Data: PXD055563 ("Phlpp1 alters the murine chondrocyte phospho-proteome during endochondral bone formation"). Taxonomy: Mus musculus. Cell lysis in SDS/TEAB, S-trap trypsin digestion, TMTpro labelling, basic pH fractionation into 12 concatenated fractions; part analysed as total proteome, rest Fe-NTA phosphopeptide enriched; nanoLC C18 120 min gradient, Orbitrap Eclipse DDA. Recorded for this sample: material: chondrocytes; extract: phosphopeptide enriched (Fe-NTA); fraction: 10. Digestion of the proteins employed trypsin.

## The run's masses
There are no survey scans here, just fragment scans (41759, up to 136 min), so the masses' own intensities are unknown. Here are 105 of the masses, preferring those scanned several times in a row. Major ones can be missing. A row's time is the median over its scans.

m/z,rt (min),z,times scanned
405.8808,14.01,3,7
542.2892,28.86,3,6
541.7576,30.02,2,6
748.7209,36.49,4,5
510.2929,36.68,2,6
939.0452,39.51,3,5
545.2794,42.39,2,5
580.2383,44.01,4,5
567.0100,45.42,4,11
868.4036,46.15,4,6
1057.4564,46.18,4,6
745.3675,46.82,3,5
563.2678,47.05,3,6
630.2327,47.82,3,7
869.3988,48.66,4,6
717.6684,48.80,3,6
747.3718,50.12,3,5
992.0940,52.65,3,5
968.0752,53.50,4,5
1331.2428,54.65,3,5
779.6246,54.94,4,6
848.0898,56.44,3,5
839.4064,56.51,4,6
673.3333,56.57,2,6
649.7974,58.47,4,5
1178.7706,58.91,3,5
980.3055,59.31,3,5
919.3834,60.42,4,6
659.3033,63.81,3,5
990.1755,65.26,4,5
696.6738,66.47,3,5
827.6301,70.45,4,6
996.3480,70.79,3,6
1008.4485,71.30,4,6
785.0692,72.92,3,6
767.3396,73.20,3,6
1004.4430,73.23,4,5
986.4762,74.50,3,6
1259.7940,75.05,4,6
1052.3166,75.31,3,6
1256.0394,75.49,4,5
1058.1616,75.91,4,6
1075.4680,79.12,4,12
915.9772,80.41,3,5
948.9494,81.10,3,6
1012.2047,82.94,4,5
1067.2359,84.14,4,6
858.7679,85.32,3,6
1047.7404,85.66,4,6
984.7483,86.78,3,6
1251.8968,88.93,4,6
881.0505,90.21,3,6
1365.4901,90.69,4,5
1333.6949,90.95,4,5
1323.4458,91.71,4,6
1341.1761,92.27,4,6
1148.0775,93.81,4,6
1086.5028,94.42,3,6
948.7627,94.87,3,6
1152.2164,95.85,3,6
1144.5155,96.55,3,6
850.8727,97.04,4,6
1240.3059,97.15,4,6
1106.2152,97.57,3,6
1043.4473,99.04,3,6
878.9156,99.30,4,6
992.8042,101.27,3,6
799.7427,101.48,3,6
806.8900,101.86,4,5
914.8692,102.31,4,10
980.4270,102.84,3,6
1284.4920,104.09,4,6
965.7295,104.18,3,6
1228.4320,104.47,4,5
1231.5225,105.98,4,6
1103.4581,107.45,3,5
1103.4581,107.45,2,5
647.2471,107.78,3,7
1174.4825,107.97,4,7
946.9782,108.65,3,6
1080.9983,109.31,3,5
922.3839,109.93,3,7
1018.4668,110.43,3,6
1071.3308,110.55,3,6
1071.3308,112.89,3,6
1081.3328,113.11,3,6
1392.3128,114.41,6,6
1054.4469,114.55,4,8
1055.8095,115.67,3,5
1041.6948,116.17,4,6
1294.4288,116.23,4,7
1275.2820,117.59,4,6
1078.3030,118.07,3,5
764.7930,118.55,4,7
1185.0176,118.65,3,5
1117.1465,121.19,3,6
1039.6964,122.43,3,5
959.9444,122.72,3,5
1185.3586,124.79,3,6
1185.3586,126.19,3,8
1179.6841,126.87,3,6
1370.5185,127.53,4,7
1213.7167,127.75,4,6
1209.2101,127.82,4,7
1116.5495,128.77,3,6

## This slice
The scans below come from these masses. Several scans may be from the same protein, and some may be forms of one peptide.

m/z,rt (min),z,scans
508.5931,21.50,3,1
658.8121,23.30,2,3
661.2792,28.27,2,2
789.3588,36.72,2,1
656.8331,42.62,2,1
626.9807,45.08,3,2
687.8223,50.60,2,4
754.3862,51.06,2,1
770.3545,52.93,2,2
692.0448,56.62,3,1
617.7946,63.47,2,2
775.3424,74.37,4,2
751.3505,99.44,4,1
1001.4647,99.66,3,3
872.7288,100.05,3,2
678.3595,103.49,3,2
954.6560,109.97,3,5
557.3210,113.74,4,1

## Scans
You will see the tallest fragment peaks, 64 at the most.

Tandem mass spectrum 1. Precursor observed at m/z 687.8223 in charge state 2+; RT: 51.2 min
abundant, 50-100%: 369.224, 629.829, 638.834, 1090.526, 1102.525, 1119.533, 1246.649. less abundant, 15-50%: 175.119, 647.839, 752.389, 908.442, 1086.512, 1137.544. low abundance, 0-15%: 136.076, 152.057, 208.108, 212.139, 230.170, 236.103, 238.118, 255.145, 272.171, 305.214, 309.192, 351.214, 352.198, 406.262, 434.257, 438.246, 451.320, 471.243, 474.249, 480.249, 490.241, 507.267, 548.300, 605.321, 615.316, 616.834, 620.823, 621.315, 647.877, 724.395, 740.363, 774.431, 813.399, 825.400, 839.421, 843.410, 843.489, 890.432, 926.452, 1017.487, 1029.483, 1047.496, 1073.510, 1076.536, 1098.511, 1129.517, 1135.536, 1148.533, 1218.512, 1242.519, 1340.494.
Candidate peptides:
1) [TMTpro]-ENGFSS[Phospho]PPR [99%]
Protein: DNA topoisomerase 1 (Top1, Q04750)
Explained peaks: y1 at 175.119; y2-NH3 at 255.145; y2 at 272.171; tag ion at 305.214; y3-H2O at 351.214; y3-NH3 at 352.198; y3 at 369.224; a1 at 406.262; b1 at 434.257; y4-H3PO4 at 438.246; b2 at 548.300; b3 at 605.321; p-H3PO4²⁺ at 638.834; a4 at 724.395; b4 at 752.389; b5 at 839.421; y8-H3PO4 at 843.410; b6-H3PO4 at 908.442

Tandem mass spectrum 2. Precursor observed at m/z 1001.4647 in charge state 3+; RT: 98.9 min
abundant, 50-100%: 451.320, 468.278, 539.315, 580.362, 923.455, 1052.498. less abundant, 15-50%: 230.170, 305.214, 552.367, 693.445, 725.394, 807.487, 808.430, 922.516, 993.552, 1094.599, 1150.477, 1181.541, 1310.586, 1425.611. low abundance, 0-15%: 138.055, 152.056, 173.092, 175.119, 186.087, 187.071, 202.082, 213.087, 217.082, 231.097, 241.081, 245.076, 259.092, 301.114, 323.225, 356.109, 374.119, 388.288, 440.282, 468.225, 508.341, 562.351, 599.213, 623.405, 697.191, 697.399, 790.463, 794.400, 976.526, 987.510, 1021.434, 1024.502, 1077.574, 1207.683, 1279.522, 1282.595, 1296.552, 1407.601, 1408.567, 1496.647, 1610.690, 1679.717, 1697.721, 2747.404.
Candidate peptides:
1) [TMTpro]-YAWT[Phospho]DEEEDANSLTADNLEK[TMTpro] [99%]
Protein: Centrosomal protein of 131 kDa (Cep131, Q62036)
Explained peaks: internal-TA at 173.092; internal-AN at 186.087; internal-DA at 187.071; internal-NS at 202.082; internal-DE-CO at 217.082; internal-EE-CO at 231.097; internal-EE-H2O at 241.081; internal-DE at 245.076; internal-EE at 259.092; internal-DAN at 301.114; tag ion at 305.214; internal-DEE-H2O at 356.109; internal-DEE at 374.119; a1 at 440.282; y1 at 451.320; b1 at 468.278; b2 at 539.315; y2-H2O at 562.351; y2 at 580.362; y3 at 693.445; a3 at 697.399; b3 at 725.394; y4-NH3 at 790.463; y4 at 807.487; b4-H3PO4 at 808.430; y5 at 922.516; b5-H3PO4 at 923.455; y6-NH3 at 976.526; y6 at 993.552; b5 at 1021.434; b6-H3PO4 at 1052.498; y7-NH3 at 1077.574; y7 at 1094.599; b6 at 1150.477; b7-H3PO4 at 1181.541; y8 at 1207.683; b7 at 1279.522; b8-H3PO4 at 1310.586; b8 at 1408.567; b9-H3PO4 at 1425.611; b10-H3PO4 at 1496.647; b11-H3PO4 at 1610.690; b12-H3PO4 at 1697.721

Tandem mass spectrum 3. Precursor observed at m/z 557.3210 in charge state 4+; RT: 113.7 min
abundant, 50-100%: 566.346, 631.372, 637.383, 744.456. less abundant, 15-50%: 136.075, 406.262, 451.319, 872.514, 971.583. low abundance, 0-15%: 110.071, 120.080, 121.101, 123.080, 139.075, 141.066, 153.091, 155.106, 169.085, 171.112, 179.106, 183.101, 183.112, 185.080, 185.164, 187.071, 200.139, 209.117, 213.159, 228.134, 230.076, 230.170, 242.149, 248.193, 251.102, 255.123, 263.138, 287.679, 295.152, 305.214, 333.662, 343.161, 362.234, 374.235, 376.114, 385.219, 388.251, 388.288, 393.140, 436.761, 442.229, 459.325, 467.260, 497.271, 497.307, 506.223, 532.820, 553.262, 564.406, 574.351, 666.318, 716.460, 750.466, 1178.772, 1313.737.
Candidate peptides:
1) [TMTpro]-TPAGLQVLNDYLADK[TMTpro] [99%]
Protein: Elongation factor 1-beta (Eef1b, O70251)
Explained peaks: Imm-Y at 136.075; internal-GL at 171.112; internal-VL-CO at 185.164; internal-AD at 187.071; internal-QV-CO at 200.139; internal-VL at 213.159; internal-QV at 228.134; internal-ND at 230.076; internal-LQ at 242.149; tag ion at 305.214; internal-LND at 343.161; internal-NDY at 393.140; b1 at 406.262; internal-VLND at 442.229; y1 at 451.319; internal-PAGLQ at 467.260; internal-LNDY at 506.223; y2 at 566.346; b3 at 574.351; b4 at 631.372; y3 at 637.383; a5 at 716.460; b5 at 744.456; y4 at 750.466; b6 at 872.514; b7 at 971.583; b10 at 1313.737

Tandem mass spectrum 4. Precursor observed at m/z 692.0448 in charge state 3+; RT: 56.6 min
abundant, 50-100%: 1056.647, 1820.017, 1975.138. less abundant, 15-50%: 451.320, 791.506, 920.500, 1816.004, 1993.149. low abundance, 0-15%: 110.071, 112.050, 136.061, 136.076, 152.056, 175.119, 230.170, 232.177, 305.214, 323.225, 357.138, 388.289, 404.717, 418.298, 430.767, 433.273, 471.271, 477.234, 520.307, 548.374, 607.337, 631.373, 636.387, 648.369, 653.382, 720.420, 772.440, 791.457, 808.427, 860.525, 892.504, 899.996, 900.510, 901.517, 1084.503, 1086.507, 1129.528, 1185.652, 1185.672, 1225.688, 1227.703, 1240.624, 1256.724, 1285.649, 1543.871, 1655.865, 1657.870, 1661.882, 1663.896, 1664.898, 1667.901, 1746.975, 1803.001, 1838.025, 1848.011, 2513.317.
Candidate peptides:
1) [TMTpro]-QSSLAEPVS[Phospho]PSK[TMTpro]R [99%]
Protein: A-kinase anchor protein 10, mitochondrial (Akap10, O88845)
Explained peaks: y1 at 175.119; tag ion at 305.214; y5-H3PO4²⁺ at 430.767; b1 at 433.273; b2 at 520.307; b3 at 607.337; b4 at 720.420; y12-H3PO4²⁺ at 772.440; b5 at 791.457; y4 at 791.506; y5-H3PO4 at 860.525; a6 at 892.504; b12-H3PO4²⁺ at 901.517; b6 at 920.500; y7-H3PO4 at 1056.647; b9-H3PO4 at 1185.652; y9-H3PO4 at 1256.724; y12-H3PO4 at 1543.871

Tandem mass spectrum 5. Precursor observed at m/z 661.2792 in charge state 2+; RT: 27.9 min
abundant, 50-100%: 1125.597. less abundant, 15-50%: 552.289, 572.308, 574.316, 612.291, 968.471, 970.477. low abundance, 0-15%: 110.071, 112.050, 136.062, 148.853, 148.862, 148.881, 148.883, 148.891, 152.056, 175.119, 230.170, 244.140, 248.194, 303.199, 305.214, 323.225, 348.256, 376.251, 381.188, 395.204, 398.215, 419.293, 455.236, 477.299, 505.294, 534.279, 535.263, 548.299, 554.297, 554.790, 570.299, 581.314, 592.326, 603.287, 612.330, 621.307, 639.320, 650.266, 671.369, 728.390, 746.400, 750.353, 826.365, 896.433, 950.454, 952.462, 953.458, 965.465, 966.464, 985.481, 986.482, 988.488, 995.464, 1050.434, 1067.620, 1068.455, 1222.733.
Candidate peptides:
1) [TMTpro]-AES[Phospho]PGPGS[Phospho]R [99%]
Protein: E3 ubiquitin-protein ligase MYCBP2 (Mycbp2, Q7TPH6)
Explained peaks: y1 at 175.119; y2-H3PO4 at 244.140; tag ion at 305.214; a1 at 348.256; b1 at 376.251; y4-H3PO4 at 398.215; y5-H3PO4 at 455.236; a2 at 477.299; b2 at 505.294; y6-H3PO4 at 552.289; b3-H3PO4 at 574.316; p-H3PO4²⁺ at 612.291; y6 at 650.266; b4-H3PO4 at 671.369; b5-H3PO4 at 728.390; b5 at 826.365

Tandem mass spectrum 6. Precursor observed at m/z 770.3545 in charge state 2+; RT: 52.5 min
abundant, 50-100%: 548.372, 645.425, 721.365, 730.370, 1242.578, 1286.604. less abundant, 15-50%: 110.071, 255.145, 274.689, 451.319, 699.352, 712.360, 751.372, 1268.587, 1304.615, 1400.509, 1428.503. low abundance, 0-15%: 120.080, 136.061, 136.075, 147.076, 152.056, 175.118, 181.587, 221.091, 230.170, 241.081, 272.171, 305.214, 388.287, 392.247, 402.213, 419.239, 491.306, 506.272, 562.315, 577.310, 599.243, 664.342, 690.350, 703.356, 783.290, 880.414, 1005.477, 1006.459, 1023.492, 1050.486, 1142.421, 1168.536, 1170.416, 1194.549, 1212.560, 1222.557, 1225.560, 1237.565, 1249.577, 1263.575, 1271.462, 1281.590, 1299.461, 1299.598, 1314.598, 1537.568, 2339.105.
Candidate peptides:
1) [TMTpro]-STS[Phospho]ESSASFPR [75%]
2) [TMTpro]-ST[Phospho]SESSASFPR [25%]
Localization is not certain.
Protein: KICSTOR complex protein SZT2 (Szt2, A2A9C3)
Explained peaks (first sequence): Imm-F at 120.080; y1 at 175.118; y2-NH3 at 255.145; y2 at 272.171; tag ion at 305.214; b1 at 392.247; y3-NH3 at 402.213; y3 at 419.239; y4 at 506.272; b3-H3PO4 at 562.315; y5 at 577.310; y6 at 664.342; p-H3PO4²⁺ at 721.365; y7 at 751.372; y8 at 880.414; b8-H3PO4 at 1023.492; y10-H3PO4 at 1050.486

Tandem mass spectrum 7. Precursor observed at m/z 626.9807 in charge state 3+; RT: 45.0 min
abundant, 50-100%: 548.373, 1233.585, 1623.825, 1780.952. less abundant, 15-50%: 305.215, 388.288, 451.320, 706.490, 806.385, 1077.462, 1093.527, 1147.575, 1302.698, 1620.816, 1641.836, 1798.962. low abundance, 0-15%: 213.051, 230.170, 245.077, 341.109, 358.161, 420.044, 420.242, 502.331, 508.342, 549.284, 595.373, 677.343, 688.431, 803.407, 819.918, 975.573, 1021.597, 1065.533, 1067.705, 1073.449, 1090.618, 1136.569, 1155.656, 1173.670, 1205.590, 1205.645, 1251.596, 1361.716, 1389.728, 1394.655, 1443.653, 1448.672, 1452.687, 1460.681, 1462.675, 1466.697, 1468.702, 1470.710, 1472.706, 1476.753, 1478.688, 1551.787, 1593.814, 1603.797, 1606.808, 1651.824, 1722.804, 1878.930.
Candidate peptides:
1) [TMTpro]-DEQEMRAS[Phospho]PK[TMTpro] [99%]
Protein: E3 ubiquitin-protein ligase MYCBP2 (Mycbp2, Q7TPH6)
Explained peaks: tag ion at 305.215; b1 at 420.242; y1 at 451.320; y2 at 548.373; b2 at 549.284; b3 at 677.343; y4-H3PO4 at 688.431; b4 at 806.385; y6-H3PO4 at 975.573; a6 at 1065.533; b6 at 1093.527; b8-H3PO4 at 1233.585; y9-H3PO4 at 1361.716; p at 1878.930

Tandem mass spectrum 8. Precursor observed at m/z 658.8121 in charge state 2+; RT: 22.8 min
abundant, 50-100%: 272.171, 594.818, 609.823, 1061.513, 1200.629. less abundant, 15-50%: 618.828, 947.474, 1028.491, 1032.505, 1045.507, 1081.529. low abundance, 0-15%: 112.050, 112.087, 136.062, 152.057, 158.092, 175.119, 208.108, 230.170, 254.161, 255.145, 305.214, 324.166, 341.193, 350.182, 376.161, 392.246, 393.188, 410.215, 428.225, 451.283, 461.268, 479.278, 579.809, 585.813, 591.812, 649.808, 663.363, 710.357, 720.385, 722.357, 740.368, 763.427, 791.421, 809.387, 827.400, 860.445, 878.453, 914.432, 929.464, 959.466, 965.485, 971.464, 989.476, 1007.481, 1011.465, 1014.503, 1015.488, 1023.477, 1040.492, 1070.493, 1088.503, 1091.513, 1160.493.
Candidate peptides:
1) [TMTpro]-SSPSGASS[Phospho]PR [99%]
Protein: E3 ubiquitin-protein ligase MYCBP2 (Mycbp2, Q7TPH6)
Explained peaks: Imm-R-NH3 at 112.087; y1-NH3 at 158.092; y1 at 175.119; y2-H2O at 254.161; y2-NH3 at 255.145; y2 at 272.171; tag ion at 305.214; y3-H3PO4 at 341.193; b1 at 392.246; y4-H3PO4 at 428.225; a2 at 451.283; b2-H2O at 461.268; b2 at 479.278; p-H3PO4²⁺ at 609.823; p-H2O²⁺ at 649.808; b4 at 663.363; b5 at 720.385; y8-H3PO4 at 740.368; a6 at 763.427; b6 at 791.421; y9-H3PO4 at 827.400; b7-H2O at 860.445; b7 at 878.453; b8-H3PO4 at 947.474

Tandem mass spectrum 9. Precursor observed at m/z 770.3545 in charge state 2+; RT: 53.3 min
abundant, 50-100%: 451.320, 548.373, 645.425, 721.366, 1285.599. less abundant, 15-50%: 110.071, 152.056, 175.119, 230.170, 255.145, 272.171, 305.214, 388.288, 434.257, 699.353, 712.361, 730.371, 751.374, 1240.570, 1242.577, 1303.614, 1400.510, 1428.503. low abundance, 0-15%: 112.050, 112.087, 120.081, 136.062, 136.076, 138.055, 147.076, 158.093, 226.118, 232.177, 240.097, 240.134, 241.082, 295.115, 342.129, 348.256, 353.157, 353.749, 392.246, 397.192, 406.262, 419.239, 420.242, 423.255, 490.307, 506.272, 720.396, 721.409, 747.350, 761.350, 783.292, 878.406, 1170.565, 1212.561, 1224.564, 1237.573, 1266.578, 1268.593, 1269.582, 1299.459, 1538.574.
Candidate peptides:
1) [TMTpro]-STS[Phospho]ESSASFPR [60%]
2) [TMTpro]-ST[Phospho]SESSASFPR [35%]
Localization is not certain.
Protein: KICSTOR complex protein SZT2 (Szt2, A2A9C3)
Explained peaks (first sequence): Imm-R-NH3 at 112.087; Imm-F at 120.081; y1-NH3 at 158.093; y1 at 175.119; y2-NH3 at 255.145; y2 at 272.171; tag ion at 305.214; b1 at 392.246; y3 at 419.239; y4 at 506.272; p-H3PO4²⁺ at 721.366; y7 at 751.374; p-H2O²⁺ at 761.350; b9-H3PO4 at 1170.565

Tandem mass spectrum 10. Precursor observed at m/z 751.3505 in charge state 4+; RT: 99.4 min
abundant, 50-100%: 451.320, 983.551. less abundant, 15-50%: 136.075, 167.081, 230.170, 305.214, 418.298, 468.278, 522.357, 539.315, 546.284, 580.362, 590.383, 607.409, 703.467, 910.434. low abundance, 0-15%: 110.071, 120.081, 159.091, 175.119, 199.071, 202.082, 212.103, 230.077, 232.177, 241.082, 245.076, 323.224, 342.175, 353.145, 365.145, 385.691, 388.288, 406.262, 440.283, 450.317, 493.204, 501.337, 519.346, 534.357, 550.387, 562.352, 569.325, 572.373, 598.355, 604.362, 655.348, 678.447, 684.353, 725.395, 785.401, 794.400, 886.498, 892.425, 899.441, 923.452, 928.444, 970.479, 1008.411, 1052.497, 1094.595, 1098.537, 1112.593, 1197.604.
Same neutral mass as scan 2, at another charge. Recurring here: that scan's b1, b2, b3, y1, y2 and y7.
Candidate peptides:
1) [TMTpro]-YAWT[Phospho]DEEEDANSLTADNLEK[TMTpro] [80%]
2) [TMTpro]-YAWTDEEEDANS[Phospho]LTADNLEK[TMTpro] [5%]
Localization is not certain.
Protein: Centrosomal protein of 131 kDa (Cep131, Q62036)
Explained peaks (first sequence): Imm-Y at 136.075; Imm-W at 159.091; tag ion at 305.214; a1 at 440.283; y1 at 451.320; b1 at 468.278; b2 at 539.315; y2-H2O at 562.352; y2 at 580.362; b3 at 725.395; b5-H3PO4 at 923.452; b6-H3PO4 at 1052.497; y7 at 1094.595

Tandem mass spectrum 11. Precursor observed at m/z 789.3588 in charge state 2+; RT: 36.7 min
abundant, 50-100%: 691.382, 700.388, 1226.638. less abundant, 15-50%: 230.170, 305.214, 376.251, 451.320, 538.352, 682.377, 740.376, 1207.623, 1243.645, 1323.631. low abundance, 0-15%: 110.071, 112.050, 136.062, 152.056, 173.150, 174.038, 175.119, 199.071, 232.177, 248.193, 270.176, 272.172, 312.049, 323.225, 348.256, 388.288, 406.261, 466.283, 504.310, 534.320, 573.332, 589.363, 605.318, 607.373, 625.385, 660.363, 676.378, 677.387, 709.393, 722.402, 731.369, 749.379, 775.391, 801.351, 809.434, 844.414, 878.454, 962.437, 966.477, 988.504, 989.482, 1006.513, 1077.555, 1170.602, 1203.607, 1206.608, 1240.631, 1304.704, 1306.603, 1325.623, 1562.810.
Candidate peptides:
1) [TMTpro]-AQS[Phospho]SDS[Phospho]SK[TMTpro] [95%]
Protein: Vacuolar protein sorting-associated protein 51 homolog (Vps51, Q3UVL4)
Explained peaks: tag ion at 305.214; a1 at 348.256; b1 at 376.251; y1 at 451.320; b2 at 504.310; y2 at 538.352; b3-H3PO4 at 573.332; y3-H3PO4 at 607.373; b4-H3PO4 at 660.363; y4-H3PO4 at 722.402; p-H3PO4²⁺ at 740.376; b5-H3PO4 at 775.391; y5-H3PO4 at 809.434

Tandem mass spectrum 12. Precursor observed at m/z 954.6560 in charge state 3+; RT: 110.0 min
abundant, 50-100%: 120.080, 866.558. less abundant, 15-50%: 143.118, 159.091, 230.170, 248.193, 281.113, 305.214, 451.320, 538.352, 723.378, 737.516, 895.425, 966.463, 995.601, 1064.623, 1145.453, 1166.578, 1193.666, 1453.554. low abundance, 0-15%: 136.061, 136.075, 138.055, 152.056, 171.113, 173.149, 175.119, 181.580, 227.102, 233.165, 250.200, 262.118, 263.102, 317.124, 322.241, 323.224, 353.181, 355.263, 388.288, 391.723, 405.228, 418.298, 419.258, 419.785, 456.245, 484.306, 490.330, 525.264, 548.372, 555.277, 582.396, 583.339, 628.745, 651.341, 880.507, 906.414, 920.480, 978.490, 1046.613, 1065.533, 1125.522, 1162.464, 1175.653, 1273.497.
Candidate peptides: no confident match

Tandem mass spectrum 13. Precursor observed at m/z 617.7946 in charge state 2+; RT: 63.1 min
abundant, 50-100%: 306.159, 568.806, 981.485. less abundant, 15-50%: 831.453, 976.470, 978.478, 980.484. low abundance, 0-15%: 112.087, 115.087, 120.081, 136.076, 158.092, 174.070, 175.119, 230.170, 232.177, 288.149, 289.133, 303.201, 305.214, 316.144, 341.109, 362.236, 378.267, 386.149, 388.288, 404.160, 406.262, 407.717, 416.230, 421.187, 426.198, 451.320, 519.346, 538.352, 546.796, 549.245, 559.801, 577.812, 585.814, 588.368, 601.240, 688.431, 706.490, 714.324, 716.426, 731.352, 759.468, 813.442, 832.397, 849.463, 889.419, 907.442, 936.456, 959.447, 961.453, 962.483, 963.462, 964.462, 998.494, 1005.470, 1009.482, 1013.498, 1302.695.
Candidate peptides:
1) [TMTpro]-TLS[Phospho]QDMR [99%]
Protein: Multivesicular body subunit 12A (Mvb12a, Q78HU3)
Explained peaks: Imm-R-NH3 at 112.087; y1-NH3 at 158.092; y1 at 175.119; y2-H2O at 288.149; y2-NH3 at 289.133; tag ion at 305.214; y2 at 306.159; a1 at 378.267; y3-NH3 at 404.160; b1 at 406.262; y3 at 421.187; b2 at 519.346; y4 at 549.245; p-H3PO4²⁺ at 568.806; b3-H3PO4 at 588.368; b4-H3PO4 at 716.426; y6-H3PO4 at 731.352; b5-H3PO4 at 831.453

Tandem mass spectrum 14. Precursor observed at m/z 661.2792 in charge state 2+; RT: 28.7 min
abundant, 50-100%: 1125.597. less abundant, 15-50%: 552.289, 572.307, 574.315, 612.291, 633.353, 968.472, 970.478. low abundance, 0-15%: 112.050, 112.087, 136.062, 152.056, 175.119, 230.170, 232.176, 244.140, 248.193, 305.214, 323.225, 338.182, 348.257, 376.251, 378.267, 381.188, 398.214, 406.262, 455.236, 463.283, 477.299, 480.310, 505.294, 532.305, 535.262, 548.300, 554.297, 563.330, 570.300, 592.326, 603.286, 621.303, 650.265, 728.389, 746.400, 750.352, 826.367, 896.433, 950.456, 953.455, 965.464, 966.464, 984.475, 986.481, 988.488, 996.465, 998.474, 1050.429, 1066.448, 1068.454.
The same precursor as scan 5. Shared peaks include scan 5's b1, b2, b5, y1 and y6.
Candidate peptides:
1) [TMTpro]-AES[Phospho]PGPGS[Phospho]R [99%]
Protein: E3 ubiquitin-protein ligase MYCBP2 (Mycbp2, Q7TPH6)
Explained peaks: Imm-R-NH3 at 112.087; y1 at 175.119; y2-H3PO4 at 244.140; tag ion at 305.214; a1 at 348.257; b1 at 376.251; y4-H3PO4 at 398.214; y5-H3PO4 at 455.236; a2 at 477.299; b2 at 505.294; y6-H3PO4 at 552.289; b3-H3PO4 at 574.315; p-H3PO4²⁺ at 612.291; y6 at 650.265; b5-H3PO4 at 728.389; b5 at 826.367

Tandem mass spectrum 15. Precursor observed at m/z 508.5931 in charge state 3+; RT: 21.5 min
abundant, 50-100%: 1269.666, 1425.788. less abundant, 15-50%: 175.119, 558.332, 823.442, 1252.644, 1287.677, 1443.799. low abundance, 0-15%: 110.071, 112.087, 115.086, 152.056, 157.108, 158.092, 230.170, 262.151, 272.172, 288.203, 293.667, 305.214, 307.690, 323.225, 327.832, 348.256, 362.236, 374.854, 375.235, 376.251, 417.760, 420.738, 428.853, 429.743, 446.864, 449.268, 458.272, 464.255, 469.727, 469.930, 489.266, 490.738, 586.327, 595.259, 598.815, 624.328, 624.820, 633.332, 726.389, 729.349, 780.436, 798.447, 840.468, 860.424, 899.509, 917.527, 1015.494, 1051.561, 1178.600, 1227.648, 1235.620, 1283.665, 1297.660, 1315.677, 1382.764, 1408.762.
Candidate peptides:
1) [TMTpro]-GSHPERT[Phospho]LSR [98%]
Protein: Multivesicular body subunit 12A (Mvb12a, Q78HU3)
Explained peaks: Imm-H at 110.071; Imm-R-NH3 at 112.087; y1-H2O at 157.108; y1-NH3 at 158.092; y1 at 175.119; y2 at 262.151; b3²⁺ at 293.667; tag ion at 305.214; y5-H3PO4²⁺ at 307.690; b1 at 362.236; y3 at 375.235; y7-H3PO4²⁺ at 420.738; b2 at 449.268; y4-H3PO4 at 458.272; y7²⁺ at 469.727; y8-H3PO4²⁺ at 489.266; a3 at 558.332; b3 at 586.327; y7-H3PO4 at 840.468; b7-H3PO4 at 1051.561

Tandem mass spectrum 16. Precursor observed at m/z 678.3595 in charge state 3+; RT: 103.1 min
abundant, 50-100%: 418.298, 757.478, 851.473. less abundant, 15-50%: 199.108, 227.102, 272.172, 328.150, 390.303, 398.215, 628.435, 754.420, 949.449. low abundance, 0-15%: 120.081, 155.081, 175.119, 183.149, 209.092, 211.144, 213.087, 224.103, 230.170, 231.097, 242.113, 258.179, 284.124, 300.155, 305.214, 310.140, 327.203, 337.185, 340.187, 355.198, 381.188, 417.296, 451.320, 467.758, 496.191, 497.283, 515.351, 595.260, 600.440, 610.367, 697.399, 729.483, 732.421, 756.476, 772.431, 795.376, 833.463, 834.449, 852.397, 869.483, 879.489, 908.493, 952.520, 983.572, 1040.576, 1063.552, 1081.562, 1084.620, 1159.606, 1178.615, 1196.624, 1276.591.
Candidate peptides:
1) [TMTpro]-LPLEPETPGSLVGS[Phospho]PR [99%]
Protein: KICSTOR complex protein SZT2 (Szt2, A2A9C3)
Explained peaks: internal-PG at 155.081; y1 at 175.119; internal-PL-CO at 183.149; internal-TP at 199.108; internal-EP-H2O at 209.092; internal-PL at 211.144; internal-ET-H2O at 213.087; internal-PGS-H2O at 224.103; internal-EP at 227.102; internal-ET at 231.097; internal-PGS at 242.113; y2 at 272.172; tag ion at 305.214; internal-PET-H2O at 310.140; internal-PET at 328.150; internal-PLE at 340.187; internal-PGSL at 355.198; a1 at 390.303; y4-H3PO4 at 398.215; b1 at 418.298; y4 at 496.191; y5-H3PO4 at 497.283; b2 at 515.351; y5 at 595.260; a3 at 600.440; y6-H3PO4 at 610.367; b3 at 628.435; y7-H3PO4 at 697.399; a4 at 729.483; y8-H3PO4 at 754.420; b4 at 757.478; y7 at 795.376; y9-H3PO4 at 851.473; y8 at 852.397; y9 at 949.449; y10-H3PO4 at 952.520; b6 at 983.572; y11-H3PO4 at 1081.562; b7 at 1084.620; y12-H3PO4 at 1178.615; y12 at 1276.591

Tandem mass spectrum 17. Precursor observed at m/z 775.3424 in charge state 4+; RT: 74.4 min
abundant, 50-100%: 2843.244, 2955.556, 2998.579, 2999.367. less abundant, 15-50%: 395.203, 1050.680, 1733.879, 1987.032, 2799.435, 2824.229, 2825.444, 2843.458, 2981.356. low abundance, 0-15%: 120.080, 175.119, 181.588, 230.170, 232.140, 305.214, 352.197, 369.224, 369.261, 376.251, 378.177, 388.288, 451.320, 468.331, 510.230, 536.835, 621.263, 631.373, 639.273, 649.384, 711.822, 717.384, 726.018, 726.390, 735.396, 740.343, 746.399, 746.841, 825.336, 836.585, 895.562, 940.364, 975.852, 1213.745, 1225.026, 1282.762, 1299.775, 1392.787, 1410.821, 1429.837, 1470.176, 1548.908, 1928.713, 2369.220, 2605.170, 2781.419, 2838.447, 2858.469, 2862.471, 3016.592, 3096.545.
Candidate peptides: unassigned

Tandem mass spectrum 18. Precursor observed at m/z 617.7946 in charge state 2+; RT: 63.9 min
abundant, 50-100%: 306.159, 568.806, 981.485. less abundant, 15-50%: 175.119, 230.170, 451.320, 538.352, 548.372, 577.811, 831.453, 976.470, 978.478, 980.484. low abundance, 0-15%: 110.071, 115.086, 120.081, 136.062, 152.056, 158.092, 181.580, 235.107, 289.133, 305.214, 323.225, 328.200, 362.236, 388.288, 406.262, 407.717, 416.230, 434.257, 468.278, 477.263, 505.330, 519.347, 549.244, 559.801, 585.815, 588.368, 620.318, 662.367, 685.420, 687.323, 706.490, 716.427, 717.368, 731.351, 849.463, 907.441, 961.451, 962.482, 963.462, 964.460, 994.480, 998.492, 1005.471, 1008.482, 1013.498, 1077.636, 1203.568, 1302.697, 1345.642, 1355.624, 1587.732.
Same precursor as scan 13. Recurring here: scan 13's b1, b2, y1, y2 and y4.
Candidate peptides:
1) [TMTpro]-TLS[Phospho]QDMR [99%]
Protein: Multivesicular body subunit 12A (Mvb12a, Q78HU3)
Explained peaks: y1-NH3 at 158.092; y1 at 175.119; y2-NH3 at 289.133; tag ion at 305.214; y2 at 306.159; b1 at 406.262; b2 at 519.347; y4 at 549.244; p-H3PO4²⁺ at 568.806; b3-H3PO4 at 588.368; b4-H3PO4 at 716.427; y6-H3PO4 at 731.351; b5-H3PO4 at 831.453

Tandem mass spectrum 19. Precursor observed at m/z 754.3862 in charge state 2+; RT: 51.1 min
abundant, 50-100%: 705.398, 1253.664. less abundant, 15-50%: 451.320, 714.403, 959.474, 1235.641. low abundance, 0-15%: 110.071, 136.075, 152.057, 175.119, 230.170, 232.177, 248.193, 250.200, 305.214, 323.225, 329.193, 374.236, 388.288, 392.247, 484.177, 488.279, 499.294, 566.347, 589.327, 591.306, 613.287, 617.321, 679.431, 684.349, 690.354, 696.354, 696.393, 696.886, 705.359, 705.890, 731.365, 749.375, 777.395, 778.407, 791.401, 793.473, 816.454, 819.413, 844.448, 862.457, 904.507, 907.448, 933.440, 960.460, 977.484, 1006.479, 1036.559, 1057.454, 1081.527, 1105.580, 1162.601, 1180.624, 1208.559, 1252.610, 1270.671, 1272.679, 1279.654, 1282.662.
Candidate peptides:
1) [TMTpro]-S[Phospho]NENLDK[TMTpro] [99%]
Protein: UAP56-interacting factor (Fyttd1, Q91Z49)
Explained peaks: tag ion at 305.214; y1 at 451.320; b2-H3PO4 at 488.279; y2 at 566.347; b3-H3PO4 at 617.321; y3 at 679.431; p-H3PO4²⁺ at 705.398; b4-H3PO4 at 731.365; y4 at 793.473; b5-H3PO4 at 844.448; y5-H2O at 904.507; b6-H3PO4 at 959.474; y6 at 1036.559; b6 at 1057.454

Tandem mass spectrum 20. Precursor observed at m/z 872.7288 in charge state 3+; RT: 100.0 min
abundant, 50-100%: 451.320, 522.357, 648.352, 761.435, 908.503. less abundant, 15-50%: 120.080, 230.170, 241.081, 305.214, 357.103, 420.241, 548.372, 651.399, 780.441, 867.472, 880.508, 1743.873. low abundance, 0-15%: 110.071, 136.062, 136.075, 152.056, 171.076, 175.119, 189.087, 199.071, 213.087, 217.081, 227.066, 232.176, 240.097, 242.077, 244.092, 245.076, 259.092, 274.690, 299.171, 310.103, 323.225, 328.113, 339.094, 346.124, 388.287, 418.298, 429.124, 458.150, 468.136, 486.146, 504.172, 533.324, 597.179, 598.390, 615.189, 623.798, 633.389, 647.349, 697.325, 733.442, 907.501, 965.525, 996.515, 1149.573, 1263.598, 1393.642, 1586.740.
Candidate peptides:
1) [TMTpro]-DIDLFGS[Phospho]DDEEESEEAK[TMTpro] [99%]
Protein: Elongation factor 1-beta (Eef1b, O70251)
Explained peaks: Imm-F at 120.080; internal-ES-CO at 189.087; internal-ES-H2O at 199.071; internal-ES at 217.081; internal-DE-H2O at 227.066; internal-EE-H2O at 241.081; internal-DE at 245.076; internal-EE at 259.092; tag ion at 305.214; internal-EES-H2O at 328.113; internal-EES at 346.124; b1 at 420.241; y1 at 451.320; y2 at 522.357; b2 at 533.324; y3-H2O at 633.389; b3 at 648.352; y3 at 651.399; a4 at 733.442; b4 at 761.435; y4 at 780.441; y5 at 867.472; a5 at 880.508; b5 at 908.503; b6 at 965.525; y6 at 996.515; b8-H3PO4 at 1149.573; b10-H3PO4 at 1393.642

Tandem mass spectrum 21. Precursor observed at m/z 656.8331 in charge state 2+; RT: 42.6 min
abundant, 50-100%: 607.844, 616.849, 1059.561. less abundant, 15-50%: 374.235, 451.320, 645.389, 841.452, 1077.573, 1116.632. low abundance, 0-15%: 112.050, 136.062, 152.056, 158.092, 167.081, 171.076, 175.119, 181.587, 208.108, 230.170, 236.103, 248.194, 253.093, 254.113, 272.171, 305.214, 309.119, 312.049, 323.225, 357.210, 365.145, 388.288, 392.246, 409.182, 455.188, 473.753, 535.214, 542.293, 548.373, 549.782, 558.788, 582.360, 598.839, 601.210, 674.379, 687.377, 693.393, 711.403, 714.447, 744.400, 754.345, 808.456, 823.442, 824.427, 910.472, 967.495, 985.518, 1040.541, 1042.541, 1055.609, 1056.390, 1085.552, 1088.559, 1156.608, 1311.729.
Candidate peptides:
1) [TMTpro]-S[Phospho]PGQPSSLR [99%]
Protein: KICSTOR complex protein SZT2 (Szt2, A2A9C3)
Explained peaks: y1-NH3 at 158.092; y1 at 175.119; tag ion at 305.214; y5-NH3 at 542.293; p-H3PO4²⁺ at 607.844; y6 at 687.377; y7 at 744.400; b4 at 754.345; y8-H2O at 823.442; y8-NH3 at 824.427; y8 at 841.452

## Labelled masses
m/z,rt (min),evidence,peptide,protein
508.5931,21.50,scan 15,[TMTpro]-GSHPERT[Phospho]LSR,Mvb12a
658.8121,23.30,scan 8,[TMTpro]-SSPSGASS[Phospho]PR,Mycbp2
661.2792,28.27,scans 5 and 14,[TMTpro]-AES[Phospho]PGPGS[Phospho]R,Mycbp2
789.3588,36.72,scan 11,[TMTpro]-AQS[Phospho]SDS[Phospho]SK[TMTpro],Vps51
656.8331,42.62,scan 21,[TMTpro]-S[Phospho]PGQPSSLR,Szt2
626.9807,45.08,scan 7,[TMTpro]-DEQEMRAS[Phospho]PK[TMTpro],Mycbp2
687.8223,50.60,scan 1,[TMTpro]-ENGFSS[Phospho]PPR,Top1
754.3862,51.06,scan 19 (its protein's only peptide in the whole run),[TMTpro]-S[Phospho]NENLDK[TMTpro],Fyttd1 (rests on one peptide)
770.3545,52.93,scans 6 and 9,[TMTpro]-STS[Phospho]ESSASFPR (site uncertain),Szt2
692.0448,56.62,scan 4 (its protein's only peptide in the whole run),[TMTpro]-QSSLAEPVS[Phospho]PSK[TMTpro]R,Akap10 (rests on one peptide)
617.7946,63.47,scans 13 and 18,[TMTpro]-TLS[Phospho]QDMR,Mvb12a
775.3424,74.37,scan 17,unlabelled,-
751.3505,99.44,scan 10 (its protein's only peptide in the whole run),[TMTpro]-YAWT[Phospho]DEEEDANSLTADNLEK[TMTpro] (site uncertain),Cep131 (rests on one peptide)
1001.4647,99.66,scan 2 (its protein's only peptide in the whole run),[TMTpro]-YAWT[Phospho]DEEEDANSLTADNLEK[TMTpro],Cep131 (rests on one peptide)
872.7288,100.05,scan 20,[TMTpro]-DIDLFGS[Phospho]DDEEESEEAK[TMTpro],Eef1b
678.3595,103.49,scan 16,[TMTpro]-LPLEPETPGSLVGS[Phospho]PR,Szt2
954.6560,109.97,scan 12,unlabelled,-
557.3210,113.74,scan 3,[TMTpro]-TPAGLQVLNDYLADK[TMTpro],Eef1b

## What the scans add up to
- Scans 3 and 20: 2 peptides of Elongation factor 1-beta (Eef1b, O70251). These scans cover residues 8-22 and 100-116 of its 225 residues.
- Scans 5, 7, 8 and 14: 3 peptides of E3 ubiquitin-protein ligase MYCBP2 (Mycbp2, Q7TPH6). These scans cover residues 2882-2890, 2904-2913 and 3050-3059 of its 4749 residues.
- Scans 6, 9, 16 and 21: 3 peptides of KICSTOR complex protein SZT2 (Szt2, A2A9C3). These scans cover residues 1639-1658 and 3217-3232 of its 3431 residues.
- Scans 13, 15 and 18: 2 peptides of Multivesicular body subunit 12A (Mvb12a, Q78HU3). These scans cover residues 159-165 and 178-187 of its 271 residues.